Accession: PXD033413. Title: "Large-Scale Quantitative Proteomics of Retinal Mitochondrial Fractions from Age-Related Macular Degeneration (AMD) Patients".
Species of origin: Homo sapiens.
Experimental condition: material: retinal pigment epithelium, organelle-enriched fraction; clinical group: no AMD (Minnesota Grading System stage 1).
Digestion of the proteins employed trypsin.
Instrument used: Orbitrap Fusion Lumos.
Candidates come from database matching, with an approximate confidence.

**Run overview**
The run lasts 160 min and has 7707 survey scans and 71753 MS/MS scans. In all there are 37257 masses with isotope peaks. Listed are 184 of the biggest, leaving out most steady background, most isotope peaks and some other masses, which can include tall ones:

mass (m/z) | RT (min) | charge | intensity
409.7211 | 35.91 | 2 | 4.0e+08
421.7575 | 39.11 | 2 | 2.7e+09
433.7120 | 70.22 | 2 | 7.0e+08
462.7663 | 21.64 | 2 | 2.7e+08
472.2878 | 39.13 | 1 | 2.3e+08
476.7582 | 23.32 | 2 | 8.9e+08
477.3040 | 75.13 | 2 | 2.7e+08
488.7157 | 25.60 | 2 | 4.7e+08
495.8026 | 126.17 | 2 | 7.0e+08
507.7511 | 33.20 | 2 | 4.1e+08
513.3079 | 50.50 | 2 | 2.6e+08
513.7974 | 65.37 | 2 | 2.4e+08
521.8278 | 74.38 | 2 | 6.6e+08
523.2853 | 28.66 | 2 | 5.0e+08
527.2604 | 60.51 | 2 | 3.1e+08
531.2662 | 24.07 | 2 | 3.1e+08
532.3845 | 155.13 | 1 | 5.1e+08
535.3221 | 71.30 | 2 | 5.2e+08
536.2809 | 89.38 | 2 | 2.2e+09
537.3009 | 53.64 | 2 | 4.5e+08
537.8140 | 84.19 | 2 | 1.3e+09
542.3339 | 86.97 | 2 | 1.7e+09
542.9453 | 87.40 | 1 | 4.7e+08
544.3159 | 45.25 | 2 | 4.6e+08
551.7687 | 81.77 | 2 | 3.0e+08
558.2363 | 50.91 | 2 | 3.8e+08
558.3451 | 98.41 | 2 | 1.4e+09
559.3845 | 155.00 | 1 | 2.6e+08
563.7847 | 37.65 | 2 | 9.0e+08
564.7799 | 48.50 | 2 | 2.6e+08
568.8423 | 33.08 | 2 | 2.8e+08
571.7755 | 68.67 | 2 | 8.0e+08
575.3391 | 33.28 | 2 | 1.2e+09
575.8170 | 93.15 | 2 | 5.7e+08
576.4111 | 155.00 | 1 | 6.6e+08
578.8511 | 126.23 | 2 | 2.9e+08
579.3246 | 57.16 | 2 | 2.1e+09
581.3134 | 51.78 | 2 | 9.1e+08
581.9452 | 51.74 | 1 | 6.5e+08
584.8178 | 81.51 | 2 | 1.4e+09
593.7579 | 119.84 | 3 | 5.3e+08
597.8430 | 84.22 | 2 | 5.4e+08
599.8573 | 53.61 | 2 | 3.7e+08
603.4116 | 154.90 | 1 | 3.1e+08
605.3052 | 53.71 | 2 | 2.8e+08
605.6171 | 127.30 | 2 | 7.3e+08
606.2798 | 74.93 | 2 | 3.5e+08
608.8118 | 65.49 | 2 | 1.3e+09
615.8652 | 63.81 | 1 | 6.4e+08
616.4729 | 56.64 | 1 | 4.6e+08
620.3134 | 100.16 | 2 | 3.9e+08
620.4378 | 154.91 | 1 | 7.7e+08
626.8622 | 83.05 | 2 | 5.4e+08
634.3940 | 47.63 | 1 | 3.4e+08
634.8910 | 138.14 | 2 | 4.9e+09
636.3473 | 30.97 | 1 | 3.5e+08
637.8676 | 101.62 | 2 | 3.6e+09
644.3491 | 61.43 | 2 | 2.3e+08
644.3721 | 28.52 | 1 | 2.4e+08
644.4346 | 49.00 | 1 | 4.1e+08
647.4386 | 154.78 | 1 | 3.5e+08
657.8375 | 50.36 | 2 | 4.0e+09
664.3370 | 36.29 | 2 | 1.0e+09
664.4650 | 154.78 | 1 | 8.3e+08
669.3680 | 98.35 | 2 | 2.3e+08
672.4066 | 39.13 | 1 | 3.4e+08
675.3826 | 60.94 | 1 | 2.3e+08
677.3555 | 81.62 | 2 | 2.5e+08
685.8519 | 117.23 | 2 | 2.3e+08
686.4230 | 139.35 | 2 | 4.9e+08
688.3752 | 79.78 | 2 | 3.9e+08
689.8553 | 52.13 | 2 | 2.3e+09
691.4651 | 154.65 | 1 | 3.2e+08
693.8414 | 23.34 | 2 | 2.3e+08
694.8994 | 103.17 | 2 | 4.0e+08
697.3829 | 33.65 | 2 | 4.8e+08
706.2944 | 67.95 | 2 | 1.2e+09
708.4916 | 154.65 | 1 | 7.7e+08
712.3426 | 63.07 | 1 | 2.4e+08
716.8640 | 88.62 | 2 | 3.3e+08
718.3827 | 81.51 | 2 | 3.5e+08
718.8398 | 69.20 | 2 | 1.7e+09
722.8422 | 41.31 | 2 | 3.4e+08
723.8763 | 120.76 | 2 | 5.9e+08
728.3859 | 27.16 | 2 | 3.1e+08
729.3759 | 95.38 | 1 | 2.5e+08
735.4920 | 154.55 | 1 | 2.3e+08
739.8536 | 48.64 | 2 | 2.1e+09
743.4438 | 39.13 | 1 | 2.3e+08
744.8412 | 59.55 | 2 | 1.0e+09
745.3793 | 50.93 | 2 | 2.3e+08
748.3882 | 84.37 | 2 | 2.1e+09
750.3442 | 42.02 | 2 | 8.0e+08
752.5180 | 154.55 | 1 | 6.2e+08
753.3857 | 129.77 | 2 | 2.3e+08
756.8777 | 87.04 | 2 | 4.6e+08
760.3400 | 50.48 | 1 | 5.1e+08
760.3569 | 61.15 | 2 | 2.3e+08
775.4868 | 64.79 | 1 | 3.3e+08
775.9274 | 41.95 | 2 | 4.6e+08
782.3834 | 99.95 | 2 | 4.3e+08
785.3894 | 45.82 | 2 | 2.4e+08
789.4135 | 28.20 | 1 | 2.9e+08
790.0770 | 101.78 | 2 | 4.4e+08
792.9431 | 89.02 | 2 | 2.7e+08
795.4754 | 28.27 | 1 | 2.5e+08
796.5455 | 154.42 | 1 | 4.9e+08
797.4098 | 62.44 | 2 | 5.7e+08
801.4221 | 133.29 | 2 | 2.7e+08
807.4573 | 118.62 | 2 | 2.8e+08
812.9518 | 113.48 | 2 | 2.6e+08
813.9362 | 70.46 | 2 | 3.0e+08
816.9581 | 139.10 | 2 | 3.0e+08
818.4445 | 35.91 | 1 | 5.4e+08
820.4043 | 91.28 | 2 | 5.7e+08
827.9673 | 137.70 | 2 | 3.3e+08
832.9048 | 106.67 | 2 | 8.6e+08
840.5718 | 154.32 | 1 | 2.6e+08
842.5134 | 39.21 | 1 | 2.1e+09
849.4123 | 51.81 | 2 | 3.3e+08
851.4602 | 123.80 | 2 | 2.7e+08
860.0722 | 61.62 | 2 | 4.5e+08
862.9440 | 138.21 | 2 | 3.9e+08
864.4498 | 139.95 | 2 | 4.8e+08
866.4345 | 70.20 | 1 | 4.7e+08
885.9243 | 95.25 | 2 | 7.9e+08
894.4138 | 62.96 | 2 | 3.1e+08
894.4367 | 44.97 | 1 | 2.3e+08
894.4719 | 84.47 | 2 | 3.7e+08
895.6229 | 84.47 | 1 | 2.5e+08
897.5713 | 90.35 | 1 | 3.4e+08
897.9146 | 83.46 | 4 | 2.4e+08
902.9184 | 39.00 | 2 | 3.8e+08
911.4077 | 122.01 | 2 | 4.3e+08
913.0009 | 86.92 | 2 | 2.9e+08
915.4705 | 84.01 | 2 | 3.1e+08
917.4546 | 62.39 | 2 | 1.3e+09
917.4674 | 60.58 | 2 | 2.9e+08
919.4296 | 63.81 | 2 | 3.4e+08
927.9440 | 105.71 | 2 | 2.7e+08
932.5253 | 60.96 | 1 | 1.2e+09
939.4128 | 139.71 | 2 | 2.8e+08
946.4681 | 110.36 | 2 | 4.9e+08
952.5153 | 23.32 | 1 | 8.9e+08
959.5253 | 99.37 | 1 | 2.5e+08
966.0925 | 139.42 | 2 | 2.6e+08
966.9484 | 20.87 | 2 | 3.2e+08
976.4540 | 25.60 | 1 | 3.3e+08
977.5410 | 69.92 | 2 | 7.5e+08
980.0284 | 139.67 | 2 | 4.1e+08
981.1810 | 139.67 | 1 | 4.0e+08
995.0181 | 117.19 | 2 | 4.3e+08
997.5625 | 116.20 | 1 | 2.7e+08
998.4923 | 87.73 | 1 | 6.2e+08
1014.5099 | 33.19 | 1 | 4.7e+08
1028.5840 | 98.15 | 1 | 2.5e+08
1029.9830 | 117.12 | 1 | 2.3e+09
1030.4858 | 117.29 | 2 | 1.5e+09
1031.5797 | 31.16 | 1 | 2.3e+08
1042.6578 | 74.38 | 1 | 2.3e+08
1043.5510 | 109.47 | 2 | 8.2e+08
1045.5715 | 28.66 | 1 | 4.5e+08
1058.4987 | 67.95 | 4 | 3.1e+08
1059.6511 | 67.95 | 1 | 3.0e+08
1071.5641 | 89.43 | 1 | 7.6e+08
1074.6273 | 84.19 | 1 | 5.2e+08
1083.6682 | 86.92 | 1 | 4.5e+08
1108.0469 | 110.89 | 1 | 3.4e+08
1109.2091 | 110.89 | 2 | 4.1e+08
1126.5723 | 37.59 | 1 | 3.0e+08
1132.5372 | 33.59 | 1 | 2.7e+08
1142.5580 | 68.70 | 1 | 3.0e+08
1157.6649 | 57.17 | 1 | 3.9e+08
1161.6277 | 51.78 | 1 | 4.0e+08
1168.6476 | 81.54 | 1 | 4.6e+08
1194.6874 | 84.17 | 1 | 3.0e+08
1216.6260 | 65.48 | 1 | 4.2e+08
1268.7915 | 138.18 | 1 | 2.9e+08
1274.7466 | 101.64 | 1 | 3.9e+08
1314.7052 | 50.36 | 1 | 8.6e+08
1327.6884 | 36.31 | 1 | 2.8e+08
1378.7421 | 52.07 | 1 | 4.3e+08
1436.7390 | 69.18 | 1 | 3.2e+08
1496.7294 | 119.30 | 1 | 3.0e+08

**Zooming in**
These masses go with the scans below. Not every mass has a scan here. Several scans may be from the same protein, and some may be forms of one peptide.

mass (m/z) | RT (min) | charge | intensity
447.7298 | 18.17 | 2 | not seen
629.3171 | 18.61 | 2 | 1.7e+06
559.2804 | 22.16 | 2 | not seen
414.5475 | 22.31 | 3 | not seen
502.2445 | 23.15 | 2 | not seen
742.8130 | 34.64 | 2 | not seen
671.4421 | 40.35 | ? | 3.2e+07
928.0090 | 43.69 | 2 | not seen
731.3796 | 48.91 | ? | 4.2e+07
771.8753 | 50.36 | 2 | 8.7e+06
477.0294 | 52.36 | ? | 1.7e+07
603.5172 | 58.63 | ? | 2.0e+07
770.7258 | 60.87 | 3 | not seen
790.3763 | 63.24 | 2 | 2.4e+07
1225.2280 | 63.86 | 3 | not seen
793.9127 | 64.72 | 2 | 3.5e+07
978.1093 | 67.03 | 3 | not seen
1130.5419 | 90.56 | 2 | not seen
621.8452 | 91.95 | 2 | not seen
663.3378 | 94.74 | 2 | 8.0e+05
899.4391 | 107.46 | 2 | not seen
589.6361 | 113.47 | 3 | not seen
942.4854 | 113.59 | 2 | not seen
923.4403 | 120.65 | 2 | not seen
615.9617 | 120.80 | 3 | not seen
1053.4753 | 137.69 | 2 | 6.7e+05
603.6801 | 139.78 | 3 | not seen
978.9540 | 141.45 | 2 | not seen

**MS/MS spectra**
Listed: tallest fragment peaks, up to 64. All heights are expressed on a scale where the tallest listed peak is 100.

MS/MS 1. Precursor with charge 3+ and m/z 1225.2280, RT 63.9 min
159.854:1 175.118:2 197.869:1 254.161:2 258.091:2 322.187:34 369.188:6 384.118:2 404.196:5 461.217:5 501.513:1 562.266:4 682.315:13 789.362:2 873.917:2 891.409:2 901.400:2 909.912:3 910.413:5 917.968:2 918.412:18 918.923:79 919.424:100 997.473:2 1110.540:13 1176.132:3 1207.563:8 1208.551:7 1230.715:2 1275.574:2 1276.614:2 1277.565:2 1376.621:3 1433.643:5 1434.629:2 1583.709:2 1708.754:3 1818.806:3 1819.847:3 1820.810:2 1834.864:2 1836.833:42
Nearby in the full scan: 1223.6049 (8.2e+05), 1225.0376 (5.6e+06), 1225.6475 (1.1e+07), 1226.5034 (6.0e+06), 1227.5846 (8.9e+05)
Peptide candidates: no confident match

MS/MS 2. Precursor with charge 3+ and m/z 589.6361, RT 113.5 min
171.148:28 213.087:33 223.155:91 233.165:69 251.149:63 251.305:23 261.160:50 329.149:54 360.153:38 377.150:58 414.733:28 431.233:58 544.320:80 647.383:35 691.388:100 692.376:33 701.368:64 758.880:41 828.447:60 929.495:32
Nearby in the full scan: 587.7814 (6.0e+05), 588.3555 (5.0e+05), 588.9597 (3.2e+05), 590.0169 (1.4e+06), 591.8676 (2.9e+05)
Peptide candidates:
#1 HIDPFDLTHFLAQGR	0.99
From: Macrophage-stimulating protein receptor (MST1R, Q04912)
Matched peaks: int DP 213.09; a2 223.16; int FL-CO 233.17; b2 251.15; int FL 261.16; int DPF 360.15; y4 431.23; y5 544.32; y6 691.39; y12 2+ 701.37; y13 2+ 758.88; y7 828.45; y8 929.50

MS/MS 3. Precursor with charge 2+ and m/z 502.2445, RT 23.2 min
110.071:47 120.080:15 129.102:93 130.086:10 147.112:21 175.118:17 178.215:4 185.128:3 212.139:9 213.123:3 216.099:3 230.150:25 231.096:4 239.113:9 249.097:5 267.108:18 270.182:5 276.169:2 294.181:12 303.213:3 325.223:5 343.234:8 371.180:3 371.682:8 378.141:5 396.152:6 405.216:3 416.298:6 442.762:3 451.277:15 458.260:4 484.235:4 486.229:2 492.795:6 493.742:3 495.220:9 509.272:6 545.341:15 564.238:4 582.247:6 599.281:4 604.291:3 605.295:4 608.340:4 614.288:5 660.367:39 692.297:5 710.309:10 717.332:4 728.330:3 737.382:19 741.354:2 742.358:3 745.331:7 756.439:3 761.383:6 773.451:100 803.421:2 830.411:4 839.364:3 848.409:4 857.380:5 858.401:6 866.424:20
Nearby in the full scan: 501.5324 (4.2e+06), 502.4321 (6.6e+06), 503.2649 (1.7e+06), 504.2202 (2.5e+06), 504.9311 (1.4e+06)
Peptide candidates:
#1 HEEVSQFK	0.99
From: Ermin (ERMN, Q8TAM6)
Matched peaks: immonium H 110.07; immonium F 120.08; y1-H2O 129.10; y1-NH3 130.09; y1 147.11; a2 239.11; b2-H2O 249.10; b2 267.11; y2-H2O 276.17; y2 294.18; b3-H2O 378.14; b3 396.15; y3-NH3 405.22; b4 495.22; y4 509.27; b5-H2O 564.24; b5 582.25; y5 608.34; b6-H2O 692.30; b6 710.31; y6 737.38; b7-H2O 839.36; y7-H2O 848.41; b7 857.38; y7 866.42

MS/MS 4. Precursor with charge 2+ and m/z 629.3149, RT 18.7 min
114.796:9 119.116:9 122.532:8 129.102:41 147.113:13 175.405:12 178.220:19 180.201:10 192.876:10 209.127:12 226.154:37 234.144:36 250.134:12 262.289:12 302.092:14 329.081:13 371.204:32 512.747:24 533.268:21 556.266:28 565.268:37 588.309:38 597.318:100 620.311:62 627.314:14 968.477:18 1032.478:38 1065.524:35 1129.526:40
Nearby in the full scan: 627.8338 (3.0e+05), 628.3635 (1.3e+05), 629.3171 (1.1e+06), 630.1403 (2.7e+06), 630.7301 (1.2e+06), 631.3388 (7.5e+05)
Peptide candidates:
#1 KPSQADM(ox)LHSK	0.99
From: Ermin (ERMN, Q8TAM6)
Matched peaks: y1-H2O 129.10; y1 147.11; b2-NH3 209.13; b2 226.15; y2 234.14; y3 371.20; b9 2+ 512.75; y10-CH4SO 2+ 533.27; b10 2+ 556.27; y10 2+ 565.27; prec-CH4SO 2+ 597.32; prec-H2O 2+ 620.31; b6 627.31; y9-CH4SO 968.48; y9 1032.48; y10 1129.53

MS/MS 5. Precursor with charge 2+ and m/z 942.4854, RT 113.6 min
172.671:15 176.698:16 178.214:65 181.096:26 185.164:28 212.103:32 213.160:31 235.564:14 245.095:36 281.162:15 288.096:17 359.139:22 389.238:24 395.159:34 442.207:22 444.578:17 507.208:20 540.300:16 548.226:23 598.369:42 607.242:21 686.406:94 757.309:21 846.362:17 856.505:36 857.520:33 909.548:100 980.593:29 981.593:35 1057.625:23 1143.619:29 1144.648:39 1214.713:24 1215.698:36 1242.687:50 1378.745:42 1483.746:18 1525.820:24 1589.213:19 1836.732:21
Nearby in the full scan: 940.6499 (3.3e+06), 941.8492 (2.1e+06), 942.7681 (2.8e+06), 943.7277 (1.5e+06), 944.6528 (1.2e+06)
Peptide candidates:
#1 (ac)-MNPEKDFAPLTPNIVR	0.90
From: Protein VAC14 homolog (VAC14, Q08AM6)
Matched peaks: b2 288.10; y5 598.37; b6 757.31; y8 909.55; y9 980.59; y9 M+1 981.59; y11 1242.69

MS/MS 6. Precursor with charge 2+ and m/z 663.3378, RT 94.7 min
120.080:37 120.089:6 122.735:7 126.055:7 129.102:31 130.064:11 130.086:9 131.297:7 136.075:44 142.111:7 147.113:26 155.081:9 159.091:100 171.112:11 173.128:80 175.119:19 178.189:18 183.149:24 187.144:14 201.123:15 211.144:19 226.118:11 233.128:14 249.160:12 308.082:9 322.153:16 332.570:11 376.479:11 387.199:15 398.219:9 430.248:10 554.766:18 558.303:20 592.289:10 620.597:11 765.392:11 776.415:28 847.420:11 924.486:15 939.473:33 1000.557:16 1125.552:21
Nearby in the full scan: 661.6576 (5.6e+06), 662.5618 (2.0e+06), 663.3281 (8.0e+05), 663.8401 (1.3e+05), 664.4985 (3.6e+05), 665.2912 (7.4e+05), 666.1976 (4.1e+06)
Peptide candidates:
#1 SLWYTLHFMK	0.90
From: GATOR2 complex protein MIOS (MIOS, Q9NXC5)
Matched peaks: immonium F 120.08; y1-H2O 129.10; y1-NH3 130.09; immonium Y 136.08; y1 147.11; immonium W 159.09; a2 173.13; b2 201.12; b3 387.20; int LHF 398.22; y8-NH3 2+ 554.77; y6 776.42; y7 939.47; y8 1125.55

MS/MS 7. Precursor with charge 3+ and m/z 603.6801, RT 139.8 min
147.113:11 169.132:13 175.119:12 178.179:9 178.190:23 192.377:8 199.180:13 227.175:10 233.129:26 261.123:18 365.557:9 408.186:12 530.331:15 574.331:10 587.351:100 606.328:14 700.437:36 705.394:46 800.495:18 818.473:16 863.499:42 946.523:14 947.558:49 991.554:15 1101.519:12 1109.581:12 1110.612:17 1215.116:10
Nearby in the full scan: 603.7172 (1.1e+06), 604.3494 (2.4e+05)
Peptide candidates:
#1 KYNVTVIQYIGELLR	0.99
From: Long-chain fatty acid transport protein 2 (SLC27A2, O14975)
Matched peaks: y1 175.12; int LL-CO 199.18; int LL 227.18; y4 530.33; y5 587.35; b5 606.33; y6 700.44; b6 705.39; b7 818.47; y7 863.50; b8 946.52; y8 991.55; b9 1109.58

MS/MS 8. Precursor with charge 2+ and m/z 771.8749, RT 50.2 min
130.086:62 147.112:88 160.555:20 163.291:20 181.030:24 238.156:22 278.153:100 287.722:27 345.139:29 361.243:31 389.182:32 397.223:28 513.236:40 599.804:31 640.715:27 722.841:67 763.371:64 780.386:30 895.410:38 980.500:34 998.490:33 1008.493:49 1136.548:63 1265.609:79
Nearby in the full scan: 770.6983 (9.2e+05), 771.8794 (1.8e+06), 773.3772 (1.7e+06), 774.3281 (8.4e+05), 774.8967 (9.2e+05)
Peptide candidates:
#1 GTTYQKTDAAVEMK	0.75
#2 something unlisted	0.25
From: Drebrin (DBN1, Q16643), if the peptide is right
Matched peaks: y1-NH3 130.09; y1 147.11; y2 278.15; y3-H2O 389.18; y7 763.37; b7 780.39; b8 895.41; b11 1136.55; b12 1265.61

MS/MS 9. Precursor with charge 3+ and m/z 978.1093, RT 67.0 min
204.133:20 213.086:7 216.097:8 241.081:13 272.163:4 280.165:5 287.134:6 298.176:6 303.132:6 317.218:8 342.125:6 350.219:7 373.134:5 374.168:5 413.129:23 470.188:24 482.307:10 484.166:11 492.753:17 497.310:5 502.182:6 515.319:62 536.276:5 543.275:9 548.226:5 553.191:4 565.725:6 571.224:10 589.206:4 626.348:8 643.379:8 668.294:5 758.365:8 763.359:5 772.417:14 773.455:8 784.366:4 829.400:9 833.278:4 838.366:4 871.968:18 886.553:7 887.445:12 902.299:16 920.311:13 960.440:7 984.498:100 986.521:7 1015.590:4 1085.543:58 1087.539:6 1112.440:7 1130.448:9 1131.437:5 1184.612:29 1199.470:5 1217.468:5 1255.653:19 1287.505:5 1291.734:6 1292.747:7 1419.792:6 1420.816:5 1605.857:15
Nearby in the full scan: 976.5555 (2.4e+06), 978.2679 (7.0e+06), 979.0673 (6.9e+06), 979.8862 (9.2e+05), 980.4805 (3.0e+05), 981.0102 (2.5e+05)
Peptide candidates:
#1 EEGDASEDSPLSSASSQAVTPDEQPTLGK	0.99
From: Ermin (ERMN, Q8TAM6)
Matched peaks: y2 204.13; int PD 213.09; int SQ 216.10; b2-H2O 241.08; int SPL-H2O 280.17; int SQA 287.13; int SPL 298.18; int SSQ 303.13; y3 317.22; int DEQ 373.13; int ASSQ 374.17; b4-H2O 413.13; int PDEQ 470.19; b5-H2O 484.17; y9 2+ 492.75; y5-H2O 497.31; b5 502.18; y5 515.32; y10 2+ 543.28; b6 589.21; y6-NH3 626.35; y6 643.38; y7 772.42; b8 833.28; y8 887.45; b9-H2O 902.30; b9 920.31; y9 984.50; y10 1085.54; b11-H2O 1112.44; b11 1130.45; y11 1184.61; b12-H2O 1199.47; b12 1217.47; y12 1255.65
Probably mixed in: VLHGEQYLELYKPLPR (2+, m/z 978.04): b3 350.22; y4 482.31; y7 886.55; y8 1015.59; y10 1291.73; y11 1419.79; y13 1605.86

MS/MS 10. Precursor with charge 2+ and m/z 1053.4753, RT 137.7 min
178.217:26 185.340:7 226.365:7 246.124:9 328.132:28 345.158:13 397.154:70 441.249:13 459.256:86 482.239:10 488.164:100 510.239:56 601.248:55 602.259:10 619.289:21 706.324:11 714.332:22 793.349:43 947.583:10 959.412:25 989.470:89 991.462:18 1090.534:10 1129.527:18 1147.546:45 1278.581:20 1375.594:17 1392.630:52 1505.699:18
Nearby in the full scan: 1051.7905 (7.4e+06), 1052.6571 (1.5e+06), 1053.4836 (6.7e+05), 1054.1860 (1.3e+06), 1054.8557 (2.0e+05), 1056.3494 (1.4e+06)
Peptide candidates:
#1 C(pyrocam)ALC(cam)LINMGTPVSSC(cam)PGGTK	0.70
#2 something unlisted	0.30
From: GATOR2 complex protein MIOS (MIOS, Q9NXC5), if the peptide is right
Matched peaks: b3 328.13; int ALC(cam) 345.16; y5-H2O 441.25; y5 459.26; b4 488.16; b5 601.25; y6-NH3 602.26; y6 619.29; y7 706.32; b6 714.33; y8 793.35; b8 959.41; y10 989.47; y11 1090.53; y12-H2O 1129.53; y12 1147.55; y13 1278.58; y14-NH3 1375.59; y14 1392.63; y15 1505.70

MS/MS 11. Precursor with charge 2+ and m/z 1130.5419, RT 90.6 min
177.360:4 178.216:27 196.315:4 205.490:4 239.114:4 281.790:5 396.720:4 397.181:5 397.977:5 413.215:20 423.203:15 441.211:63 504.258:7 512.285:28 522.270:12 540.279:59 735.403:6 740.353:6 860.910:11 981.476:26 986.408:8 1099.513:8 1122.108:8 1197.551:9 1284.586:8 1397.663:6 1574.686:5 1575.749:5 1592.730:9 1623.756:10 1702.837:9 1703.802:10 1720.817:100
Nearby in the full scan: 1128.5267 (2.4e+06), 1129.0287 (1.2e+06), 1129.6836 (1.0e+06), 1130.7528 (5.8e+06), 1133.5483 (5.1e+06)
Peptide candidates:
#1 TTTHVPPELGQIMDSETFEK	0.90
From: CAAX prenyl protease 1 homolog (ZMPSTE24, O75844)
Matched peaks: int TH 239.11; a4 413.22; b4-H2O 423.20; b4 441.21; a5 512.29; b5-H2O 522.27; b5 540.28; y6 740.35; y15 2+ 860.91; y8 986.41; y9 1099.51; y11 1284.59; y12 1397.66; y14 1623.76; y15-NH3 1703.80; y15 1720.82

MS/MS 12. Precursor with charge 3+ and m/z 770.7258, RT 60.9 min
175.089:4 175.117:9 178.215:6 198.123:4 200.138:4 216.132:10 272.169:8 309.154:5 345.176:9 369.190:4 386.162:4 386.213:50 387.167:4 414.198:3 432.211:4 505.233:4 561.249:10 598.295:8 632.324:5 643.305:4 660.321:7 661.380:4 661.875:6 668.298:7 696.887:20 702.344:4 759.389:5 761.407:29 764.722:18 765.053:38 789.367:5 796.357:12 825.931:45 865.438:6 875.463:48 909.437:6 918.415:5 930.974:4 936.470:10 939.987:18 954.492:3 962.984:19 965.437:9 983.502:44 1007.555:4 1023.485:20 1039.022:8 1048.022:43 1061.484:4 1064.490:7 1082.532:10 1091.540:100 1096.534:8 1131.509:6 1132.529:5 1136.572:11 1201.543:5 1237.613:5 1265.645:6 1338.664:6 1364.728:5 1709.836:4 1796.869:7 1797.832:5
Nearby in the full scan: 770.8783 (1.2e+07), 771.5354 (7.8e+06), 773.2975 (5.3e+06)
Peptide candidates:
#1 KSESEVEEAAAIIAQRPDNPR	0.99
From: Drebrin (DBN1, Q16643)
Matched peaks: y1 175.12; b2-H2O 198.12; b2 216.13; y2 272.17; b3 345.18; y3-NH3 369.19; y3 386.21; b4-H2O 414.20; b4 432.21; b5 561.25; y5 598.30; a6 632.32; b6 660.32; y12 2+ 661.38; y13 2+ 696.89; y14 2+ 761.41; prec-H2O 3+ 764.72; prec-NH3 3+ 765.05; b7 789.37; y15 2+ 825.93; y7-NH3 865.44; y16 2+ 875.46; b8 918.42; y17-H2O 2+ 930.97; y8-NH3 936.47; y17 2+ 939.99; b18 2+ 962.98; y18 2+ 983.50; y19-H2O 2+ 1039.02; y19 2+ 1048.02; y20-H2O 2+ 1082.53; y20 2+ 1091.54; b11 1131.51

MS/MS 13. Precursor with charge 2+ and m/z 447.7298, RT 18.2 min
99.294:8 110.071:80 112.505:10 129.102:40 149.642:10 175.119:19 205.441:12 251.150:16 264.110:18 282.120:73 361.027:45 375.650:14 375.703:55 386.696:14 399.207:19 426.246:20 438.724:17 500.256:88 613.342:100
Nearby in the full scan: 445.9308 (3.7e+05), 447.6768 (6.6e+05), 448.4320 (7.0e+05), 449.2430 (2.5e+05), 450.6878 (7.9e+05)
Peptide candidates:
#1 SGHLTHSR	0.99
From: Testis-expressed protein 2 (TEX2, Q8IWB9)
Matched peaks: immonium H 110.07; y1 175.12; int HL 251.15; b3-H2O 264.11; b3 282.12; y6 2+ 375.70; y3 399.21; prec-H2O 2+ 438.72; y4 500.26; y5 613.34

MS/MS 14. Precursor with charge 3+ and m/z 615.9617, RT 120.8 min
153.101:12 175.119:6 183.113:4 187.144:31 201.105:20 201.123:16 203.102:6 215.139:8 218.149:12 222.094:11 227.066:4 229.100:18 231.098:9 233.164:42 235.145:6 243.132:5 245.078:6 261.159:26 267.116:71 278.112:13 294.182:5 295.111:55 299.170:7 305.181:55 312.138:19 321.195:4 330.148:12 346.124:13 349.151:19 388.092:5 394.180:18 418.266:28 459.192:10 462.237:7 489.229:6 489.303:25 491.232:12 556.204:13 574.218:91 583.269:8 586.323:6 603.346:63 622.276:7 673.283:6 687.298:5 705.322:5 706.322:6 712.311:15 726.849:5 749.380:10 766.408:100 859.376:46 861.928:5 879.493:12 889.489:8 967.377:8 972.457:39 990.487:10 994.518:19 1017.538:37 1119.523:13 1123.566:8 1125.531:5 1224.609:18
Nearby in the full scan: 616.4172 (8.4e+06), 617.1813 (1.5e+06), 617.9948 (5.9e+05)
Peptide candidates:
#1 MYVPMTEDIYNAISAK	0.99
From: Long-chain fatty acid transport protein 2 (SLC27A2, O14975)
Matched peaks: int PM-CO 201.11; y2-NH3 201.12; int TE-CO 203.10; y2 218.15; int ED-H2O 227.07; int PM 229.10; int TE 231.10; int ED 245.08; a2 267.12; int YN 278.11; b2 295.11; int NAI 299.17; y3 305.18; int PMT-H2O 312.14; int PMT 330.15; int TED 346.12; int YNA 349.15; b3 394.18; y4 418.27; int PMTE 459.19; int IYNA 462.24; y5 489.30; b4 491.23; int PMTED 574.22; y6-NH3 586.32; y6 603.35; b5 622.28; int PMTEDI 687.30; y13 2+ 726.85; y7-NH3 749.38; y7 766.41; y8 879.49; y9 994.52; y10 1123.57; y11 1224.61
Probably mixed in: LFIFETFC(cam)R (2+, m/z 616.81): y1 175.12; b2 261.16; y4 583.27; y5 712.31; y6 859.38; y7 972.46; y8 1119.52

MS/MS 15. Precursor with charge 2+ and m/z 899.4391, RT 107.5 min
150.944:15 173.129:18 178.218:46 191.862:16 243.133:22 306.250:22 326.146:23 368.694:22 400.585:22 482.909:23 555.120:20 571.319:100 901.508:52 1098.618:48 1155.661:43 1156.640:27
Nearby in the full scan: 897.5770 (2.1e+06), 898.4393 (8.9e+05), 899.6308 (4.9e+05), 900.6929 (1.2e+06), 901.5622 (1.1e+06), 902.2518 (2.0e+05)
Peptide candidates: not identified

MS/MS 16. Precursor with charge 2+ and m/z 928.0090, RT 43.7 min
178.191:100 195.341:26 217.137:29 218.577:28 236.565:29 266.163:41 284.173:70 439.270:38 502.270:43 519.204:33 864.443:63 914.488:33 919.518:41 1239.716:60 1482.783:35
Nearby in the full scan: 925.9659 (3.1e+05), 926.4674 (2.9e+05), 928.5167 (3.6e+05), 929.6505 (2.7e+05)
Peptide candidates:
#1 MLKENPEEKLFIVHK	0.90
From: Ermin (ERMN, Q8TAM6)
Matched peaks: a2 217.14; y2-H2O 266.16; y2 284.17; b4 502.27; y10 1239.72; y12 1482.78

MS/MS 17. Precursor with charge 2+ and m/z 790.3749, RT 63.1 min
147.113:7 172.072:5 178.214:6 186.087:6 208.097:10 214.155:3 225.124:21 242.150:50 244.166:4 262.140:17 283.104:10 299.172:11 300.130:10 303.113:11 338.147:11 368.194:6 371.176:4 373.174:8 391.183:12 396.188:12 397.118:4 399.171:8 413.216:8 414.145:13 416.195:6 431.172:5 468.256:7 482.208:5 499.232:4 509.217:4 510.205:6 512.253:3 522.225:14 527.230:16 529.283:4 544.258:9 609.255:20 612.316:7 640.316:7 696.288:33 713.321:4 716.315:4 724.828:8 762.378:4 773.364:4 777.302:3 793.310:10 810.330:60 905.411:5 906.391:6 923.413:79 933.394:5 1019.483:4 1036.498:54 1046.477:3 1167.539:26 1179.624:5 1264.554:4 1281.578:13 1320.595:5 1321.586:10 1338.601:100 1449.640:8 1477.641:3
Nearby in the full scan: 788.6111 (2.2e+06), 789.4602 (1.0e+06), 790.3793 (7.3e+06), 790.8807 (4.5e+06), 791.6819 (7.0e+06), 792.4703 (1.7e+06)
Peptide candidates:
#1 LQGNMLLNSSMEDK	0.99
From: Ermin (ERMN, Q8TAM6)
Matched peaks: y1 147.11; int GN 172.07; int QG 186.09; a2 214.16; b2-NH3 225.12; b2 242.15; y2 262.14; b3 299.17; int QGN 300.13; int GNM 303.11; y3-H2O 373.17; y3 391.18; b4-NH3 396.19; b4 413.22; int GNML 416.20; int QGNM 431.17; y4 522.23; b5-NH3 527.23; b5 544.26; y5 609.26; b6-NH3 640.32; y6 696.29; y13-H2O 2+ 724.83; y7-NH3 793.31; y7 810.33; y8-H2O 905.41; y8-NH3 906.39; y8 923.41; y9 1036.50; y10 1167.54; y11-NH3 1264.55; y11 1281.58; y12-H2O 1320.60; y12-NH3 1321.59; y12 1338.60; y13-NH3 1449.64

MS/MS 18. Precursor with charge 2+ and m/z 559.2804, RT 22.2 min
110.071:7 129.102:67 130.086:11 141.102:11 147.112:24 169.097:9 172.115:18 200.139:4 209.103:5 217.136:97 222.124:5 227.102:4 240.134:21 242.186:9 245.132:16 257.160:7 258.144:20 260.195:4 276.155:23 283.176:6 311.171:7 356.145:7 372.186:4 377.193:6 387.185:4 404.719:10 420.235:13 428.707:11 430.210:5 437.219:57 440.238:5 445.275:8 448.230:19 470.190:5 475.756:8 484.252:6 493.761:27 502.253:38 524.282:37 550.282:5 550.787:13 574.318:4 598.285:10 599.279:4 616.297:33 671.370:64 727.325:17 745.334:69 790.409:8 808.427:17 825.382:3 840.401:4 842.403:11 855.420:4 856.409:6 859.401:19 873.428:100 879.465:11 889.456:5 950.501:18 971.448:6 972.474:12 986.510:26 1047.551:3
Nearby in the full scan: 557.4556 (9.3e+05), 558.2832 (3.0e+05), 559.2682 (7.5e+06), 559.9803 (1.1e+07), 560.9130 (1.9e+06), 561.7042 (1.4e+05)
Peptide candidates:
#1 MLKENPEEK	0.99
From: Ermin (ERMN, Q8TAM6)
Matched peaks: y1-H2O 129.10; y1-NH3 130.09; y1 147.11; a2 217.14; int PE 227.10; int LK 242.19; b2 245.13; y2-H2O 258.14; y2 276.16; int PEE 356.15; int KEN 372.19; y3-H2O 387.19; y7-NH3 2+ 428.71; y7 2+ 437.22; int ENPE 470.19; y8 2+ 493.76; y4 502.25; y5-H2O 598.29; b5-NH3 599.28; y5 616.30; y6-H2O 727.33; y6 745.33; b7-NH3 825.38; b7 842.40; y7-H2O 855.42; y7-NH3 856.41; y7 873.43; b8 971.45; y8 986.51

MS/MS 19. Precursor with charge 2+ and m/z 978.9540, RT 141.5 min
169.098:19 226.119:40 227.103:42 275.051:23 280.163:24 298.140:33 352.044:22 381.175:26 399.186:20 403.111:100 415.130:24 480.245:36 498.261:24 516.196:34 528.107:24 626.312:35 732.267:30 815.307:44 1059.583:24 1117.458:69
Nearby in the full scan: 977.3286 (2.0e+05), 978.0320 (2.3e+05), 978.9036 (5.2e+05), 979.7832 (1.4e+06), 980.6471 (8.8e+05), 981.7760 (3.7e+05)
Peptide candidates:
#1 C(pyrocam)MQLDTTGNLVPAETVQP	0.40
#2 something unlisted	0.60
From: GATOR2 complex protein MIOS (MIOS, Q9NXC5), if the peptide is right
Matched peaks: int PA 169.10; y2-H2O 226.12; y2-NH3 227.10; b2 275.05; int PAE 298.14; int PAET 399.19; b3 403.11; b4 516.20; y6-H2O 626.31; b6 732.27; b7-H2O 815.31; b10 1117.46

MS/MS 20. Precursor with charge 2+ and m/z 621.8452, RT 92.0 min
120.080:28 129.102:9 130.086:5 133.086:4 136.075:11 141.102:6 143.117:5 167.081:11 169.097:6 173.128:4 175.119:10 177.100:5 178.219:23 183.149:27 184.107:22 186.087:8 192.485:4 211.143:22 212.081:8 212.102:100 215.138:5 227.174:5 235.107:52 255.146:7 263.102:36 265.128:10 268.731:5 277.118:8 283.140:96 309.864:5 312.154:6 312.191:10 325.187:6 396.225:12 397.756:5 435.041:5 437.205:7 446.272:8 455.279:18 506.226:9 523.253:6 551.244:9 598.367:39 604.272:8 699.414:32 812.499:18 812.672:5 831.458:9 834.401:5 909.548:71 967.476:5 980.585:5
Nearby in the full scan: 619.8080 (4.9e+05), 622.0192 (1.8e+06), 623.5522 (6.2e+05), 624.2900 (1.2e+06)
Compared with scan 5, the neutral mass is about 641.28 Da lighter. The peaks in common include that scan's y5, y8 and y9.
Peptide candidates:
#1 DFAPLTPNIVR	0.99
From: Protein VAC14 homolog (VAC14, Q08AM6)
Matched peaks: immonium F 120.08; y1 175.12; a2 235.11; b2 263.10; int PLT 312.19; int PNI 325.19; y8-H2O 2+ 446.27; y8 2+ 455.28; y5 598.37; y6 699.41; y7 812.50; y8 909.55; y9 980.59

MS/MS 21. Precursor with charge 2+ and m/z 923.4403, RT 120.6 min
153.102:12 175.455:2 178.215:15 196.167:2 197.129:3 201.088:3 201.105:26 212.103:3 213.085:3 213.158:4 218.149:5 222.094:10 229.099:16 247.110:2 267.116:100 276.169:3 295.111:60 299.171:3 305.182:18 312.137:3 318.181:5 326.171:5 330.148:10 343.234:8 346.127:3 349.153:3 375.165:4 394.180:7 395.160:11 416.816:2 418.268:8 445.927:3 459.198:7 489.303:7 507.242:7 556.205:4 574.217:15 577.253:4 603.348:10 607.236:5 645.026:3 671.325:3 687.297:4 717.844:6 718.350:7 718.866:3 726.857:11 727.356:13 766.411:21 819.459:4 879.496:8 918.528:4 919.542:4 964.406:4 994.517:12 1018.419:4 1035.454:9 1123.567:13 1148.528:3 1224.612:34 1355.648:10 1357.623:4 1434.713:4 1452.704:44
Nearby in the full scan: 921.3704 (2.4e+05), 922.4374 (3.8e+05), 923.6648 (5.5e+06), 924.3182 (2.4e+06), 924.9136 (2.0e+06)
The same neutral mass as scan 14, in a different charge state and at about the same time. The peaks in common include scan 14's y5, y6, y7, y8, y9, y10, y11 and y13 2+.
Peptide candidates:
#1 MYVPMTEDIYNAISAK	0.99
From: Long-chain fatty acid transport protein 2 (SLC27A2, O14975)
Matched peaks: int VP 197.13; int PM-CO 201.11; y2 218.15; int PM 229.10; a2 267.12; b2 295.11; int NAI 299.17; y3 305.18; int PMT-H2O 312.14; int PMT 330.15; int TED 346.13; int YNA 349.15; b3 394.18; y4 418.27; y5 489.30; int PMTED 574.22; y6 603.35; y13-H2O 2+ 717.84; y13-NH3 2+ 718.35; y13 2+ 726.86; y13 2+ M+1 727.36; y7 766.41; y8 879.50; y9 994.52; y10 1123.57; y11 1224.61; y12 1355.65; y13-H2O 1434.71; y13 1452.70

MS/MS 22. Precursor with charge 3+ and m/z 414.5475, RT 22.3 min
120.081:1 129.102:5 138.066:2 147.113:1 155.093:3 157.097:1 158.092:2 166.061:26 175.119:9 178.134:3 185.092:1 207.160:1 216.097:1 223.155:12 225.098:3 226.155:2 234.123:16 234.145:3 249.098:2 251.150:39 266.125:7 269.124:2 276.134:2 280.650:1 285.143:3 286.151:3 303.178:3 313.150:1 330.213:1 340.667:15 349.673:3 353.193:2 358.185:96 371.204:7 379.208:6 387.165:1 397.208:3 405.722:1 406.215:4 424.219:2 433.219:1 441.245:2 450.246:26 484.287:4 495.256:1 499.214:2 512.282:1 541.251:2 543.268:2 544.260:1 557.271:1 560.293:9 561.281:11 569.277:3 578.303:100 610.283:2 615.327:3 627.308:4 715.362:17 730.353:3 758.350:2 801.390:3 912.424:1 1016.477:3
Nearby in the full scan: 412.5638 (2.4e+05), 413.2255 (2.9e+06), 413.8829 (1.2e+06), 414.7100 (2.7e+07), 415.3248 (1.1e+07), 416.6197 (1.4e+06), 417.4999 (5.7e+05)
Relative to scan 4, this peptide measures about 15.99 Da lighter. Shared peaks include that scan's b2, b6, y1, y2 and y3. Moved by the same mass, divided by the ion's charge: that scan's y9 to 1016.48, y10 2+ to 557.27.
Peptide candidates:
#1 KPSQADMLHSK	0.90
From: Ermin (ERMN, Q8TAM6)
Matched peaks: y1-H2O 129.10; y1 147.11; b3 2+ 157.10; b2 226.16; y2 234.15; y3-H2O 353.19; y3 371.20; b4-NH3 424.22; b4 441.25; y4 484.29; b5-NH3 495.26; b5 512.28; y10 2+ 557.27; b6-NH3 610.28; y5 615.33; b6 627.31; y6 730.35; b7 758.35; y7 801.39; y8-NH3 912.42; y9 1016.48

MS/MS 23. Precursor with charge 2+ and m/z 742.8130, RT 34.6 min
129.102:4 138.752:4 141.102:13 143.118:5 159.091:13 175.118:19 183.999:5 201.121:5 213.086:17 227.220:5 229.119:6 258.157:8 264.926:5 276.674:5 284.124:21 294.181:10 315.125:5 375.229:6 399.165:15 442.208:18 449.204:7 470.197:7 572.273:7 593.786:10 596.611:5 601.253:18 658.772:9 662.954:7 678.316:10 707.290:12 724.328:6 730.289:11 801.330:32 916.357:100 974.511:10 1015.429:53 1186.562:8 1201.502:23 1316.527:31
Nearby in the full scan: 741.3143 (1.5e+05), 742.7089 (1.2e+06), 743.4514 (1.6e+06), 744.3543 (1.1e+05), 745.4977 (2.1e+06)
Peptide candidates:
#1 APDWVDAEEC(cam)HR	0.99
From: Hepatocyte growth factor-regulated tyrosine kinase substrate (HGS, O14964)
Matched peaks: a2 141.10; immonium W 159.09; y1 175.12; int PD 213.09; b3 284.12; int PDW 399.17; a4 442.21; b4 470.20; y4 601.25; y10 2+ 658.77; y11 2+ 707.29; y5 730.29; y6 801.33; y7 916.36; y8 1015.43; y9 1201.50; y10 1316.53

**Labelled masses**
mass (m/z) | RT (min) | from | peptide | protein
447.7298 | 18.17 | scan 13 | SGHLTHSR | TEX2
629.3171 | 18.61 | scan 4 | KPSQADM(ox)LHSK | ERMN
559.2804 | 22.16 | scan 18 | MLKENPEEK | ERMN
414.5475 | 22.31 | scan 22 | KPSQADMLHSK | ERMN
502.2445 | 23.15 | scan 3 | HEEVSQFK | ERMN
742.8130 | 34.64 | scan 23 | APDWVDAEEC(cam)HR | HGS
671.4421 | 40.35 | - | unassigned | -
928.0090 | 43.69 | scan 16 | MLKENPEEKLFIVHK | ERMN
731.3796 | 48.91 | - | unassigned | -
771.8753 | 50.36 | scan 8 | GTTYQKTDAAVEMK (uncertain) | DBN1, if the peptide is right
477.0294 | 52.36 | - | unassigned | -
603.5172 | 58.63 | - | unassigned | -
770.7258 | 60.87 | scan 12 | KSESEVEEAAAIIAQRPDNPR | DBN1
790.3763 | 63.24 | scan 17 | LQGNMLLNSSMEDK | ERMN
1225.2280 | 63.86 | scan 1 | unassigned | -
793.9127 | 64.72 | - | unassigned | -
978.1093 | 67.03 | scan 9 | EEGDASEDSPLSSASSQAVTPDEQPTLGK | ERMN
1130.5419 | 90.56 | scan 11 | TTTHVPPELGQIMDSETFEK | ZMPSTE24
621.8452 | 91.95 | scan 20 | DFAPLTPNIVR | VAC14
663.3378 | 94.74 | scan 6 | SLWYTLHFMK | MIOS
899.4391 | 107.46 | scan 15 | unassigned | -
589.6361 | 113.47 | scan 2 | HIDPFDLTHFLAQGR | MST1R
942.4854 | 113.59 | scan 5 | (ac)-MNPEKDFAPLTPNIVR | VAC14
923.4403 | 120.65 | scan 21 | MYVPMTEDIYNAISAK | SLC27A2
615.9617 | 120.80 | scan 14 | MYVPMTEDIYNAISAK | SLC27A2
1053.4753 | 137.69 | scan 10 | C(pyrocam)ALC(cam)LINMGTPVSSC(cam)PGGTK (uncertain) | MIOS, if the peptide is right
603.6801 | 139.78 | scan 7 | KYNVTVIQYIGELLR | SLC27A2
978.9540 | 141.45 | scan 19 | C(pyrocam)MQLDTTGNLVPAETVQP (only a guess) | MIOS, if the peptide is right

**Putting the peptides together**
- Scans 3, 4, 9, 16, 17, 18 and 22: 6 peptides of Ermin (ERMN, Q8TAM6). These scans cover residues 64-92, 164-174 and 210-246 of its 284 residues.
- Scans 5 and 20: 2 peptides of Protein VAC14 homolog (VAC14, Q08AM6). These scans cover residues 1-16 of its 782 residues.
- Scans 7, 14 and 21: 2 peptides of Long-chain fatty acid transport protein 2 (SLC27A2, O14975). These scans cover residues 303-317 and 601-616 of its 620 residues.